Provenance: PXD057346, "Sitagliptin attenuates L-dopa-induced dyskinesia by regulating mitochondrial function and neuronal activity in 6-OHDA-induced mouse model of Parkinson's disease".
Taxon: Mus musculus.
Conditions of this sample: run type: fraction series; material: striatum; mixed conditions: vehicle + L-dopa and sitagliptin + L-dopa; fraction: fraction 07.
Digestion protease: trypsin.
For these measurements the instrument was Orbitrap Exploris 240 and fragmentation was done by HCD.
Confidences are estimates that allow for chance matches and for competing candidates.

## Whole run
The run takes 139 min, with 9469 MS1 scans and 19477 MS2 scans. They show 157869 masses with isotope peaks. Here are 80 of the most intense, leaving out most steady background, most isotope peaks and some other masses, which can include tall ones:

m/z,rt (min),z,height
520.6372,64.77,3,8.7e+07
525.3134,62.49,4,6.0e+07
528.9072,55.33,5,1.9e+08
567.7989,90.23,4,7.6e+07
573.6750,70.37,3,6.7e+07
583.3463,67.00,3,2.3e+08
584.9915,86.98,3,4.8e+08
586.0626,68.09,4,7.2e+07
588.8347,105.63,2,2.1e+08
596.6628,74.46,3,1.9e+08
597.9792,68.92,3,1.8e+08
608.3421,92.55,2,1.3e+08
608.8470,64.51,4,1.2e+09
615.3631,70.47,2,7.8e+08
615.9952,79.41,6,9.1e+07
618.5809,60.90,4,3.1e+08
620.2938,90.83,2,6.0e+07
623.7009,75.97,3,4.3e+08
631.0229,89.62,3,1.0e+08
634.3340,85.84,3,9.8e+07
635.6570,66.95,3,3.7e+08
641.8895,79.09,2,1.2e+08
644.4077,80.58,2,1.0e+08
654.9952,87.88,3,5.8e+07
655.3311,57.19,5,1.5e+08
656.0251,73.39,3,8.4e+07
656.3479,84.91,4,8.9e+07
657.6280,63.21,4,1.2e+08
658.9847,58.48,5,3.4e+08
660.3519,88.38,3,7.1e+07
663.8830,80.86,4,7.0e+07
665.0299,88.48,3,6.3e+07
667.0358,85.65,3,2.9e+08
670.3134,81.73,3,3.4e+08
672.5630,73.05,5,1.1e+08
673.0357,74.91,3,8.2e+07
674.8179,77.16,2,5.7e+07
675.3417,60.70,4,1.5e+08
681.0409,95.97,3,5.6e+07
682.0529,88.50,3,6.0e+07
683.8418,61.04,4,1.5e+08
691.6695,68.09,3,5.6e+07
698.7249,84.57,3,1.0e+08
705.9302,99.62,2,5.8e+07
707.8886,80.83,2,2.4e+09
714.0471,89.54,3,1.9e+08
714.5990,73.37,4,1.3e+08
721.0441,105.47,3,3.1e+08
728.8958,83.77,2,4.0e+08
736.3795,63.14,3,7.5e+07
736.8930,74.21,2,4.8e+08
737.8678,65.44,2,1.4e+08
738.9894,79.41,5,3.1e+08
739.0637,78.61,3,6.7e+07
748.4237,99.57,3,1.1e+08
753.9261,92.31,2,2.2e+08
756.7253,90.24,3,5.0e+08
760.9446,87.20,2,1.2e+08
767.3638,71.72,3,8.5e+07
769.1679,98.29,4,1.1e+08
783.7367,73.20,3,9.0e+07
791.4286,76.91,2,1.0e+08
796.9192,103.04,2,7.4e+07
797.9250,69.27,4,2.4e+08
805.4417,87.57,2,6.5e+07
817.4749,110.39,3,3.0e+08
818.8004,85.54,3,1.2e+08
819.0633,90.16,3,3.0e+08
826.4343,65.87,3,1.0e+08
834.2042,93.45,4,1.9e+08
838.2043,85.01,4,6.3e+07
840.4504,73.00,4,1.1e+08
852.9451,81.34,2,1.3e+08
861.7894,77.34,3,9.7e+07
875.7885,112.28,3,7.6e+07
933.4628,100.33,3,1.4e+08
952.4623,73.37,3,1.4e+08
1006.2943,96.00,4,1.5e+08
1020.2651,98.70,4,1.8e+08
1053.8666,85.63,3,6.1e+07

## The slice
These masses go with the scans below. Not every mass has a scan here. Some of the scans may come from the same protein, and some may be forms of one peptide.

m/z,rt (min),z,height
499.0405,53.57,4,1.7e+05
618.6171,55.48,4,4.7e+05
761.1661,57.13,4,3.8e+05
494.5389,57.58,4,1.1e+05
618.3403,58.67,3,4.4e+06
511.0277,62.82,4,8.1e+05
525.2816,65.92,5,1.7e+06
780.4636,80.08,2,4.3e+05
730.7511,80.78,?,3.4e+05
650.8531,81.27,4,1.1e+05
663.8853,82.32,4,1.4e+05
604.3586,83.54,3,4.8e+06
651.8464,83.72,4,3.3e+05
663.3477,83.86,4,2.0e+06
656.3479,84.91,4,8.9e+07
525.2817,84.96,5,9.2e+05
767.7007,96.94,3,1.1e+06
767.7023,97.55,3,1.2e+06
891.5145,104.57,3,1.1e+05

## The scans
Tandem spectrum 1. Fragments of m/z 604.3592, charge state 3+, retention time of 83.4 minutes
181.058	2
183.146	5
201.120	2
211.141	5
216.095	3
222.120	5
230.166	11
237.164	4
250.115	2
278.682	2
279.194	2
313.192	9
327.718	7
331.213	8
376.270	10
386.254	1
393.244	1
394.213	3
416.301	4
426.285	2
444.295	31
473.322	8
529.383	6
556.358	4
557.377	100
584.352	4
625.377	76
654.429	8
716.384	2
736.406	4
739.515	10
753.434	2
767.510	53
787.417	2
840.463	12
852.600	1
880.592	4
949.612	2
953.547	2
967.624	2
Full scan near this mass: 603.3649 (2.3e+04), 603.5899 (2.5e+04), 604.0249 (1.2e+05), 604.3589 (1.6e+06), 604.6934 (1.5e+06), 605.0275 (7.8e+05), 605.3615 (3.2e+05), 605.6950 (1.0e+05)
Sequences that fit: {"(+229.16)-TIIPLISQC(+57.02)T(-18.01)PK(+229.16)": "fairly high, 90%"}
Labelled peaks:
183.146,int(IP-28)
201.120,int(IS)
211.141,int(IP)
216.095,int(SQ)
230.166,whole tag
237.164,y2(2+)
278.682,y3(2+)
331.213,b1
376.270,y1
416.301,a2
426.285,b2-18
444.295,b2
473.322,y2
529.383,a3
556.358,y3
557.377,b3
654.429,b4
716.384,y4
739.515,a5
767.510,b5
852.600,a6
880.592,b6
949.612,b7-18
967.624,b7

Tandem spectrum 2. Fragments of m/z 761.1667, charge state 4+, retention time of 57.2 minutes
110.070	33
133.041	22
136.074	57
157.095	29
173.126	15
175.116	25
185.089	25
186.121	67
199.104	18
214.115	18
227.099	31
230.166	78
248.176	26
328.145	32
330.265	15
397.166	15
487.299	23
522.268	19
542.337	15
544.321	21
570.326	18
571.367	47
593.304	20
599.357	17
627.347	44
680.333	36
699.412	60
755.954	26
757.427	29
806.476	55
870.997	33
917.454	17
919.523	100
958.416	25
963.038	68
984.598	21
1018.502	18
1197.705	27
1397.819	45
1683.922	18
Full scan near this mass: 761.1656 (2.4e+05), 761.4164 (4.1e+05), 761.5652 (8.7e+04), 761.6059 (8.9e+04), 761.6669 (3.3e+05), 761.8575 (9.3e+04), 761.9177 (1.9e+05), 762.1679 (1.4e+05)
Sequences that fit: {"NVK(+229.16)EGC(+57.02)TVSPETISLNVK(+229.16)GPGLQR": "high, 99%"}
Labelled peaks:
133.041,imm(C(cam))
157.095,int(SP-28)
175.116,y1
185.089,int(SP)
186.121,a2
199.104,int(PE-28)
214.115,b2
227.099,int(PE)
230.166,whole tag
328.145,int(PET)
487.299,int(K(+229.16)E)
542.337,y8(2+)
544.321,int(K(+229.16)EG)
570.326,y5
571.367,b3
599.357,y9(2+)
627.347,y6
699.412,y11(2+)
755.954,y12(2+)
757.427,b5
806.476,y13(2+)
870.997,y14(2+)
917.454,b6
919.523,y15(2+)
963.038,y16(2+)
984.598,y7
1018.502,b7
1197.705,y9
1397.819,y11

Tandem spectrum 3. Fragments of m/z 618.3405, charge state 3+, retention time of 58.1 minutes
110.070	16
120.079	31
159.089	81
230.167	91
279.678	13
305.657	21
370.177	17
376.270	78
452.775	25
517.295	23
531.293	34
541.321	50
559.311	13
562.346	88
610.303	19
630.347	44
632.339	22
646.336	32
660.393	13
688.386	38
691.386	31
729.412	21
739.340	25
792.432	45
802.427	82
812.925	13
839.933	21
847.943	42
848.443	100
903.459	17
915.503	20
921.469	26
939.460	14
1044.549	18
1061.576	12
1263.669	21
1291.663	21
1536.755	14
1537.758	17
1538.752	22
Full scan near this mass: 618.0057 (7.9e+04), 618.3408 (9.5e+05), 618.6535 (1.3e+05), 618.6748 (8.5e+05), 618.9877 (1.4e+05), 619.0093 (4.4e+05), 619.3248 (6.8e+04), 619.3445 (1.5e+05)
Sequences that fit: {"(+229.16)-ATRFNLETEWK(+229.16)": "high, 99%"}
Labelled peaks:
120.079,imm(F)
159.089,imm(W)
230.167,whole tag
279.678,b3(2+)
376.270,y1
531.293,b7(2+)
541.321,b3-17
562.346,y2
646.336,b9(2+)
688.386,b4-17
691.386,y3
792.432,y4
802.427,b5-17
903.459,y5-18
915.503,b6-17
921.469,y5
1044.549,b7-17
1061.576,b7
1263.669,a9
1291.663,b9

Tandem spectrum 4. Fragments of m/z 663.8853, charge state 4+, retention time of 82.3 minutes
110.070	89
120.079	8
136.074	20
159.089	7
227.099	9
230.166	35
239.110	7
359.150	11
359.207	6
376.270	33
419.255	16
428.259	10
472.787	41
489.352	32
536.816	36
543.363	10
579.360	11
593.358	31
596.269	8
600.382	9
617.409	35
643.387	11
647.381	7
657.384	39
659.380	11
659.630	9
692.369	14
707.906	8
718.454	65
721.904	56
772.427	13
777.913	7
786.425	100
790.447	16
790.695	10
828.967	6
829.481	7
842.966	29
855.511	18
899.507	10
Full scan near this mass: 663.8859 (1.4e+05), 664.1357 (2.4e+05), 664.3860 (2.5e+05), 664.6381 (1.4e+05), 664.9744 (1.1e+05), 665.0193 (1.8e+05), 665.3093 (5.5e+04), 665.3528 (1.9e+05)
Sequences that fit: {"(+229.16)-EK(+229.16)IDQLQEELLHTQLK(+229.16)": "high, 99%"}
Labelled peaks:
110.070,imm(H)
230.166,whole tag
239.110,int(HT)
359.207,b1
376.270,y1
419.255,y5-18(2+)
428.259,y5(2+)
472.787,b4(2+)
489.352,y2
536.816,b5(2+)
593.358,b6(2+)
600.382,y3-17
617.409,y3
657.384,b7(2+)
659.380,precursor-18(4+)
659.630,precursor-17(4+)
718.454,y4
721.904,b8(2+)
777.913,b9-17(2+)
786.425,b9(2+)
842.966,b10(2+)
855.511,y5
899.507,b11(2+)

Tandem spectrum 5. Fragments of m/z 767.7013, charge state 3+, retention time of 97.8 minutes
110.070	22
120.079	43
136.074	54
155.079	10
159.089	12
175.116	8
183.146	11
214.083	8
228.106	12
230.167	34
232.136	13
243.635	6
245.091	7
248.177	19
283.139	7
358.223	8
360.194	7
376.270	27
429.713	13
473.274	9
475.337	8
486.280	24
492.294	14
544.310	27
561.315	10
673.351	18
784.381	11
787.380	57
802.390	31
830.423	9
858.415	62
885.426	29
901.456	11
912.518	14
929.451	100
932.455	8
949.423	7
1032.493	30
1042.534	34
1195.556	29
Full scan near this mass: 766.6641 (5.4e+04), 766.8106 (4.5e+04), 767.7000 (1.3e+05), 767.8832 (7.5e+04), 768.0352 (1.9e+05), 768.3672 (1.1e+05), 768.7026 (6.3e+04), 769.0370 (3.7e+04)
Sequences that fit: {"(+229.16)-QQWDAAIYFM(+15.99)EEALQGR": "high, 99%"}
Labelled peaks:
120.079,imm(F)
136.074,imm(Y)
159.089,imm(W)
175.116,y1
230.167,whole tag
232.136,y2
358.223,b1
360.194,y3
473.274,y4
486.280,b2
544.310,y5
673.351,y6
784.381,y7-18
787.380,b4
802.390,y7
830.423,a5
858.415,b5
885.426,y8-64
901.456,a6
929.451,b6
949.423,y8
1032.493,y9-64
1042.534,b7
1195.556,y10-64

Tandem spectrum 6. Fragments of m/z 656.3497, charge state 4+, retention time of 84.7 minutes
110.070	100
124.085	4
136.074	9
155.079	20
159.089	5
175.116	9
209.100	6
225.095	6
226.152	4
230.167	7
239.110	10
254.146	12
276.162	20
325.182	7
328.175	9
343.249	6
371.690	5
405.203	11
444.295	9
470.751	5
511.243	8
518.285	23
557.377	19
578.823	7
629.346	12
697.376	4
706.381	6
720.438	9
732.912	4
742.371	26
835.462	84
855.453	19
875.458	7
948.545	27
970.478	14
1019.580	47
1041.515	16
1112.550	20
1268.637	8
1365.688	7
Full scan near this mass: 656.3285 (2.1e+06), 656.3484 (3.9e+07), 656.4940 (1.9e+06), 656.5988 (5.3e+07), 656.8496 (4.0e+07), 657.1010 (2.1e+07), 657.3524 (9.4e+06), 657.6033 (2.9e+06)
Sequences that fit: {"(+229.16)-LTLYDIAHTPGVAADLSHIETR": "high, 99%"}
Labelled peaks:
110.070,imm(H)
136.074,imm(Y)
155.079,int(PG)
175.116,y1
209.100,int(AH)
225.095,int(SH)
230.167,whole tag
239.110,int(HT)
254.146,int(PGV)
276.162,y2
325.182,int(PGVA)
328.175,y5(2+)
343.249,b1
371.690,y6(2+)
405.203,y3
444.295,b2
511.243,int(PGVAAD)
518.285,y4
557.377,b3
578.823,b8(2+)
629.346,b9(2+)
697.376,b11-18(2+)
706.381,b11(2+)
720.438,b4
742.371,y6
835.462,b5
855.453,y7
875.458,b15-18(2+)
948.545,b6
970.478,y8
1019.580,b7
1041.515,y9
1112.550,y10
1268.637,y12
1365.688,y13

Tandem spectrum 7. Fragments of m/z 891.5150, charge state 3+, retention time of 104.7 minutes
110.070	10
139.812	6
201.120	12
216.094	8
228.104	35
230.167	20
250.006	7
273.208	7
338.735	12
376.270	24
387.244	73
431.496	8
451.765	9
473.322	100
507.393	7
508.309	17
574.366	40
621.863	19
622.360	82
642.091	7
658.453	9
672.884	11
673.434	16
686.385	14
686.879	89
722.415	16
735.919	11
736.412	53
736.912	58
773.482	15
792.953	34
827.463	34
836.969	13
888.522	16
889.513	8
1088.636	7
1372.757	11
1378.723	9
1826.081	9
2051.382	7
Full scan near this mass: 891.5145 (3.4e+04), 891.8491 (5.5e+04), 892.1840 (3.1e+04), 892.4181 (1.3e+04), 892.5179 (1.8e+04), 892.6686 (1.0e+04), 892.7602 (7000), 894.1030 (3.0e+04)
Sequences that fit: {"(+229.16)-AK(+229.16)N(+0.98)EILDEVISLSQVTPK(+229.16)": "high, 99%"}
Labelled peaks:
201.120,int(IS)
216.094,int(SQ)
230.167,whole tag
273.208,a1
376.270,y1
387.244,b3(2+)
451.765,b4(2+)
473.322,y2
508.309,b5(2+)
574.366,y3
622.360,b7(2+)
658.453,b2
673.434,y4
686.879,b8(2+)
736.412,b9(2+)
736.912,b9(2+) 13C
773.482,b3
792.953,b10(2+)
827.463,b11-18(2+)
888.522,y6
1088.636,y8
1372.757,b8

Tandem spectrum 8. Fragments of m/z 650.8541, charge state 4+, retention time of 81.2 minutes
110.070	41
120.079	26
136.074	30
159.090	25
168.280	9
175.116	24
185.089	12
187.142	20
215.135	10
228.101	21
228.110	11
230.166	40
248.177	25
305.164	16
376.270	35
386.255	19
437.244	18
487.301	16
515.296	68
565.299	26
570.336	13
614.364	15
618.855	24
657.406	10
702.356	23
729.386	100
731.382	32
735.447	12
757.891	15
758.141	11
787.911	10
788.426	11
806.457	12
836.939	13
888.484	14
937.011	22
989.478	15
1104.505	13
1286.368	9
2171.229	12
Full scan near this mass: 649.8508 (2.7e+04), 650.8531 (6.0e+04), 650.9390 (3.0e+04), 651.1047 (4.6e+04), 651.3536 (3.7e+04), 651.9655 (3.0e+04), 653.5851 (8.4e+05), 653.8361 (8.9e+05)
Sequences that fit: {"(+229.16)-GVEVDPSLIK(+229.16)DTWHQVYR": "high, 99%"}
Labelled peaks:
110.070,imm(H)
136.074,imm(Y)
159.090,imm(W)
175.116,y1
185.089,int(PS)
230.166,whole tag
386.255,b2
437.244,y3
487.301,a3
515.296,b3
565.299,y4
614.364,b4
702.356,y5
729.386,b5
731.382,y9(2+)
806.457,b11(2+)
989.478,y7
1104.505,y8

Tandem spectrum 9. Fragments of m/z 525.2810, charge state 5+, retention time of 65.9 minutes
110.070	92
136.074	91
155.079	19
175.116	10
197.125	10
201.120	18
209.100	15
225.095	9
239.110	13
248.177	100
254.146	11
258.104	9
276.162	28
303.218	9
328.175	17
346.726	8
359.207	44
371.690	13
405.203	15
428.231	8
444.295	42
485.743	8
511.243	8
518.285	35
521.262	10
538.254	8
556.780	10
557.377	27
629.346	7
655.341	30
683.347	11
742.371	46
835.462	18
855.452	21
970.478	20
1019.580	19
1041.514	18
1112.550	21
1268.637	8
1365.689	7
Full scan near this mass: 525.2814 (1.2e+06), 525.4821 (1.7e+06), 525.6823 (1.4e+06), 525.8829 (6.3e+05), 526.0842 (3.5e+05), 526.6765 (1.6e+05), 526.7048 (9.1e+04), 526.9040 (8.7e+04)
The same neutral mass as scan 6, at another charge, but 19 min earlier. Recurring here: scan 6's y6, y6(2+), y7, y8, y9, y10, y12 and y13.
Sequences that fit: {"(+229.16)-LTLYDIAHTPGVAADLSHIETR": "high, 99%"}
Labelled peaks:
110.070,imm(H)
136.074,imm(Y)
155.079,int(PG)
175.116,y1
201.120,int(LS)
209.100,int(AH)
225.095,int(SH)
239.110,int(HT)
254.146,int(PGV)
258.104,int(AAD)
276.162,y2
328.175,y5(2+)
371.690,y6(2+)
405.203,y3
428.231,y7(2+)
444.295,b2
485.743,y8(2+)
511.243,int(PGVAAD)
518.285,y4
521.262,y9(2+)
556.780,y10(2+)
557.377,b3
629.346,b9(2+)
655.341,y5
683.347,y13(2+)
742.371,y6
835.462,b5
855.452,y7
970.478,y8
1019.580,b7
1041.514,y9
1112.550,y10
1268.637,y12
1365.689,y13

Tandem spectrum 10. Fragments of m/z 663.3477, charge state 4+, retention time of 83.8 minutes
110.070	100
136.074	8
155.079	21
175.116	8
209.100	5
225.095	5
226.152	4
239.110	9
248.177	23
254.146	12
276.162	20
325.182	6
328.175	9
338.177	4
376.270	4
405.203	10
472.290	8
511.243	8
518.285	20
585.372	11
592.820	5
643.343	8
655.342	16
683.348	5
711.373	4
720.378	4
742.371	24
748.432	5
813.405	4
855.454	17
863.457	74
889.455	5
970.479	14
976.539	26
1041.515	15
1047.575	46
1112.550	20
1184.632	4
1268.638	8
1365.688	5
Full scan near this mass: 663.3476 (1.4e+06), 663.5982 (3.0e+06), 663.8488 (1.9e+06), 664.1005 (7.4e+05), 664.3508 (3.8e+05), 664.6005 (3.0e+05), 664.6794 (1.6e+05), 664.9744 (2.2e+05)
Compared with scan 6, this peptide measures about 27.99 Da heavier. Recurring here: scan 6's y5(2+), y6, y7, y8, y9, y10, y12 and y13. Shifted by that mass: scan 6's b2 to 472.290, b3 to 585.372, b4 to 748.432, b5 to 863.457, b6 to 976.539.
Sequences that fit: {"(+229.16)-LT(+27.99)LYDIAHTPGVAADLSHIETR": "fairly high, 90%"}
Labelled peaks:
110.070,imm(H)
136.074,imm(Y)
155.079,int(PG)
175.116,y1
209.100,int(AH)
225.095,int(SH)
239.110,int(HT)
254.146,int(PGV)
276.162,y2
325.182,int(PGVA)
328.175,y5(2+)
338.177,int(LSH)
405.203,y3
472.290,b2
511.243,int(PGVAAD)
518.285,y4
585.372,b3
592.820,b8(2+)
643.343,b9(2+)
655.342,y5
683.348,y13(2+)
711.373,b11-18(2+)
720.378,b11(2+)
742.371,y6
748.432,b4
855.454,y7
863.457,b5
889.455,b15-18(2+)
970.479,y8
976.539,b6
1041.515,y9
1047.575,b7
1112.550,y10
1184.632,b8
1268.638,y12
1365.688,y13

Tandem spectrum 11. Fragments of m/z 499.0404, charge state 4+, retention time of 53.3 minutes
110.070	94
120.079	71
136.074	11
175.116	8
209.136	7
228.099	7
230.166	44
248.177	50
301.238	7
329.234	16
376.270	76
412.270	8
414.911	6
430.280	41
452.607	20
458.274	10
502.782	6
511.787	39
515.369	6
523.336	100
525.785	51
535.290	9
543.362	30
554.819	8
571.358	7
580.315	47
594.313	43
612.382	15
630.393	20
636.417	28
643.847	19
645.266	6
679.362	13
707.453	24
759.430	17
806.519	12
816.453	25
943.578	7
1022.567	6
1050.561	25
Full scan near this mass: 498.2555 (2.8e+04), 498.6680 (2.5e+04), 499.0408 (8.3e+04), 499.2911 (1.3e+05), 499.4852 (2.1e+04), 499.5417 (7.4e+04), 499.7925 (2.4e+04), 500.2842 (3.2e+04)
Sequences that fit: {"(+229.16)-VTLSEGPHHVALFK(+229.16)": "high, 99%"}
Labelled peaks:
110.070,imm(H)
120.079,imm(F)
230.166,whole tag
301.238,a1
329.234,b1
376.270,y1
412.270,b2-18
430.280,b2
515.369,a3
523.336,y2
525.785,b8(2+)
543.362,b3
594.313,b9(2+)
612.382,b4-18
630.393,b4
636.417,y3
643.847,b10(2+)
679.362,b11(2+)
707.453,y4
759.430,b5
806.519,y5
816.453,b6
943.578,y6
1022.567,a8
1050.561,b8

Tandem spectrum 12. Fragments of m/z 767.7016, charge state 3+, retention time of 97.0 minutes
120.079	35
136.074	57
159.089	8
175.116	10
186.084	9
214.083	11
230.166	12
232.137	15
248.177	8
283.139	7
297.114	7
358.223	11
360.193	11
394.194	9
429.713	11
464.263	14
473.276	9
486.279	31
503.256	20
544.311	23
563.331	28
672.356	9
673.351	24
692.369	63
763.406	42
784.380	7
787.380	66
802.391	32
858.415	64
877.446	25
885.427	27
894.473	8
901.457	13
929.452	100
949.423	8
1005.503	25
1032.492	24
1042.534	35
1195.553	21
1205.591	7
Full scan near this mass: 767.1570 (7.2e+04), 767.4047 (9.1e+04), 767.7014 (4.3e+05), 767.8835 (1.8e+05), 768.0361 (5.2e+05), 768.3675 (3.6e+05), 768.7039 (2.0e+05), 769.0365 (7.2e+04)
The same precursor as scan 5. Recurring here: scan 5's y1, y2, y3, y4, y5, y6, y7 and y8.
Sequences that fit: {"(+229.16)-QQWDAAIYFM(+15.99)EEALQGR": "high, 99%"}
Labelled peaks:
120.079,imm(F)
136.074,imm(Y)
159.089,imm(W)
175.116,y1
186.084,int(QG)
230.166,whole tag
232.137,y2
358.223,b1
360.193,y3
473.276,y4
486.279,b2
544.311,y5
672.356,b3
673.351,y6
784.380,y7-18
787.380,b4
802.391,y7
858.415,b5
885.427,y8-64
901.457,a6
929.452,b6
949.423,y8
1032.492,y9-64
1042.534,b7
1195.553,y10-64
1205.591,b8

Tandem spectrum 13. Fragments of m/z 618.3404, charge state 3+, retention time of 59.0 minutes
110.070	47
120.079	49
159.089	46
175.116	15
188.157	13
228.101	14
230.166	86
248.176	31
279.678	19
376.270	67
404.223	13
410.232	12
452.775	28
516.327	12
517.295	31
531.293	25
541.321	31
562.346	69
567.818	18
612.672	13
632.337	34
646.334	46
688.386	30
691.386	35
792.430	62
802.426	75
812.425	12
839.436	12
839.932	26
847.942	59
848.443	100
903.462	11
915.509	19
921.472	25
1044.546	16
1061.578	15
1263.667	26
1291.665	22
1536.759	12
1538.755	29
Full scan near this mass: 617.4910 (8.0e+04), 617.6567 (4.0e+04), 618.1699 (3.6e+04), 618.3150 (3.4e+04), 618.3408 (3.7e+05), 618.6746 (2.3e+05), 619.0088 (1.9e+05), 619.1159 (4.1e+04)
The same precursor as scan 3. Shared peaks include that scan's b7(2+), b9, b9(2+), y1, y2, y3, y4 and y5.
Sequences that fit: {"(+229.16)-ATRFNLETEWK(+229.16)": "high, 99%"}
Labelled peaks:
120.079,imm(F)
159.089,imm(W)
230.166,whole tag
279.678,b3(2+)
376.270,y1
410.232,b5(2+)
531.293,b7(2+)
541.321,b3-17
562.346,y2
646.334,b9(2+)
688.386,b4-17
691.386,y3
792.430,y4
802.426,b5-17
903.462,y5-18
915.509,b6-17
921.472,y5
1044.546,b7-17
1061.578,b7
1263.667,a9
1291.665,b9

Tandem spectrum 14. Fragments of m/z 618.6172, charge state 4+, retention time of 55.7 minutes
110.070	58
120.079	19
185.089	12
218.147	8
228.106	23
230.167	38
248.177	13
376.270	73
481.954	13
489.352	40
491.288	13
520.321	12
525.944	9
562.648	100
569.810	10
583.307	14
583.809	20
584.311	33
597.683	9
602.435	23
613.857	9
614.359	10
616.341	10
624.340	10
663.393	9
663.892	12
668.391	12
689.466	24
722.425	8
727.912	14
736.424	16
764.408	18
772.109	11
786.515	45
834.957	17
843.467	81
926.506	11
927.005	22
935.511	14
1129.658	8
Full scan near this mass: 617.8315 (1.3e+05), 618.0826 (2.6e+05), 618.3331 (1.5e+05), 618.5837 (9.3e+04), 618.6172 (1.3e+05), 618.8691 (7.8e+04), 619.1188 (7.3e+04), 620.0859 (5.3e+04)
Sequences that fit: {"(+229.16)-K(+229.16)NLESRGVEVDPSLIK(+229.16)": "fairly high, 90%"}
Labelled peaks:
185.089,int(PS)
230.167,whole tag
376.270,y1
489.352,y2
491.288,b9(3+)
562.648,b11(3+)
602.435,y3
613.857,b7-17(2+)
614.359,precursor-17(4+)
663.393,b8-17(2+)
663.892,b8-17(2+) 13C
689.466,y4
727.912,b9-17(2+)
736.424,b9(2+)
786.515,y5
834.957,b11-17(2+)
843.467,b11(2+)
926.506,b13-18(2+)
927.005,b13-17(2+)
935.511,b13(2+)
1129.658,y8

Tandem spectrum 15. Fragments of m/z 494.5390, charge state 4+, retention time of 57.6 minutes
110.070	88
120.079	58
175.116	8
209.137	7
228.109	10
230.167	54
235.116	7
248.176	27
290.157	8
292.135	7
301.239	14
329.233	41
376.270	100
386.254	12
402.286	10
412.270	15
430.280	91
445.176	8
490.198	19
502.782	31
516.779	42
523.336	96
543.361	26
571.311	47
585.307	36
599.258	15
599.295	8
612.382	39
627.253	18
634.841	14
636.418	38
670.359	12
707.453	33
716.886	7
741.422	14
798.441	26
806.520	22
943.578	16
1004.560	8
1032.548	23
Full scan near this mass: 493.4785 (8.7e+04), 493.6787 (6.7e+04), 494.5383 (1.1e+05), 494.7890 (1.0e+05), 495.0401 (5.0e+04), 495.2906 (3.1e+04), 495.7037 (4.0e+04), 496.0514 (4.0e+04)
Relative to scan 11, this peptide measures about 18.01 Da lighter. Shared peaks include scan 11's b2, b3, y1, y2, y3, y4, y5 and y6. Moved by the same mass, divided by the ion's charge: that scan's b4 to 612.382, b5 to 741.422, b6 to 798.441, b8 to 1032.548, b8(2+) to 516.779.
Sequences that fit: {"(+229.16)-VTLS(-18.01)EGPHHVALFK(+229.16)": "medium, 70%", "(+229.16)-VTLSE(-18.01)GPHHVALFK(+229.16)": "very low, 15%"}
Localization is not certain.
Labelled peaks for the first candidate:
110.070,imm(H)
120.079,imm(F)
230.167,whole tag
235.116,int(PH)
292.135,int(GPH)
301.239,a1
329.233,b1
376.270,y1
402.286,a2
412.270,b2-18
430.280,b2
516.779,b8(2+)
523.336,y2
543.361,b3
585.307,b9(2+)
612.382,b4
634.841,b10(2+)
636.418,y3
670.359,b11(2+)
707.453,y4
716.886,y11(2+)
741.422,b5
798.441,b6
806.520,y5
943.578,y6
1004.560,a8
1032.548,b8

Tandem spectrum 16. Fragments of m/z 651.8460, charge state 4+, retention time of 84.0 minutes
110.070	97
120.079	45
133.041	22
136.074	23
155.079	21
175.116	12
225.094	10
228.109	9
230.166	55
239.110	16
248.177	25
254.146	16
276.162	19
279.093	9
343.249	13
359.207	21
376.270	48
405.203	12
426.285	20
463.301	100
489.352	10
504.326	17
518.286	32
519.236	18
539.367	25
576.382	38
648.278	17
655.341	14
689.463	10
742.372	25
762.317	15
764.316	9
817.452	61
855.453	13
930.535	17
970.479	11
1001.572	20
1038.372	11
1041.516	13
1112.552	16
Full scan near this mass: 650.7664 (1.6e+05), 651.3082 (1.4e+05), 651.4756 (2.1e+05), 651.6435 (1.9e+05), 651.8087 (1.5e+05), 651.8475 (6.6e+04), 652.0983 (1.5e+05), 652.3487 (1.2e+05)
Relative to scan 9, the neutral mass is about 18.01 Da lighter. Recurring here: scan 9's y3, y4, y5, y6, y7, y8, y9 and y10. Moved by the same mass: scan 9's b2 to 426.285, b3 to 539.367, b5 to 817.452, b7 to 1001.572.
Sequences that fit: {"(+229.16)-LT(-18.01)LYDIAHTPGVAADLSHIETR": "fairly high, 90%"}
Labelled peaks:
110.070,imm(H)
136.074,imm(Y)
155.079,int(PG)
175.116,y1
225.094,int(SH)
230.166,whole tag
239.110,int(HT)
254.146,int(PGV)
276.162,y2
279.093,int(YD)
343.249,b1
405.203,y3
426.285,b2
518.286,y4
539.367,b3
655.341,y5
742.372,y6
817.452,b5
855.453,y7
930.535,b6
970.479,y8
1001.572,b7
1041.516,y9
1112.552,y10

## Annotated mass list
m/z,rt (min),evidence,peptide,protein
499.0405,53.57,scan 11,(+229.16)-VTLSEGPHHVALFK(+229.16),Opa1
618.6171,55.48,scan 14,(+229.16)-K(+229.16)NLESRGVEVDPSLIK(+229.16),Opa1
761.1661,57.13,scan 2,NVK(+229.16)EGC(+57.02)TVSPETISLNVK(+229.16)GPGLQR,Opa1
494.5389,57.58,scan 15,(+229.16)-VTLS(-18.01)EGPHHVALFK(+229.16) (site uncertain),Opa1
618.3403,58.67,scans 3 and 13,(+229.16)-ATRFNLETEWK(+229.16),Opa1
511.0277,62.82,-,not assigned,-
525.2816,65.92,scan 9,(+229.16)-LTLYDIAHTPGVAADLSHIETR,Mdh2
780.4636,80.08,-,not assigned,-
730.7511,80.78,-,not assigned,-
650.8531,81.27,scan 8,(+229.16)-GVEVDPSLIK(+229.16)DTWHQVYR,Opa1
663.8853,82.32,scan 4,(+229.16)-EK(+229.16)IDQLQEELLHTQLK(+229.16),Opa1
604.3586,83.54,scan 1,(+229.16)-TIIPLISQC(+57.02)T(-18.01)PK(+229.16),Mdh2
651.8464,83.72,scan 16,(+229.16)-LT(-18.01)LYDIAHTPGVAADLSHIETR,Mdh2
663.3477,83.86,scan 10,(+229.16)-LT(+27.99)LYDIAHTPGVAADLSHIETR,Mdh2
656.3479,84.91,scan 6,(+229.16)-LTLYDIAHTPGVAADLSHIETR,Mdh2
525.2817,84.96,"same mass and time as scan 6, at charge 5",(+229.16)-LTLYDIAHTPGVAADLSHIETR,Mdh2
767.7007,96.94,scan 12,(+229.16)-QQWDAAIYFM(+15.99)EEALQGR,Opa1
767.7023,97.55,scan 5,(+229.16)-QQWDAAIYFM(+15.99)EEALQGR,Opa1
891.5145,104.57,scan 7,(+229.16)-AK(+229.16)N(+0.98)EILDEVISLSQVTPK(+229.16),Opa1

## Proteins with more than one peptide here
- Scans 1, 6, 9, 10 and 16: 2 peptides of Malate dehydrogenase, mitochondrial (Mdh2, P08249). These scans cover residues 53-74 and 204-215 of its 338 residues.
- Scans 2, 3, 4, 5, 7, 8, 11, 12, 13, 14 and 15: 8 peptides of Dynamin-like GTPase OPA1, mitochondrial (Opa1, P58281). These scans cover residues 213-228, 329-342, 370-393, 569-579, 597-614, 739-755 and 819-842 of its 960 residues.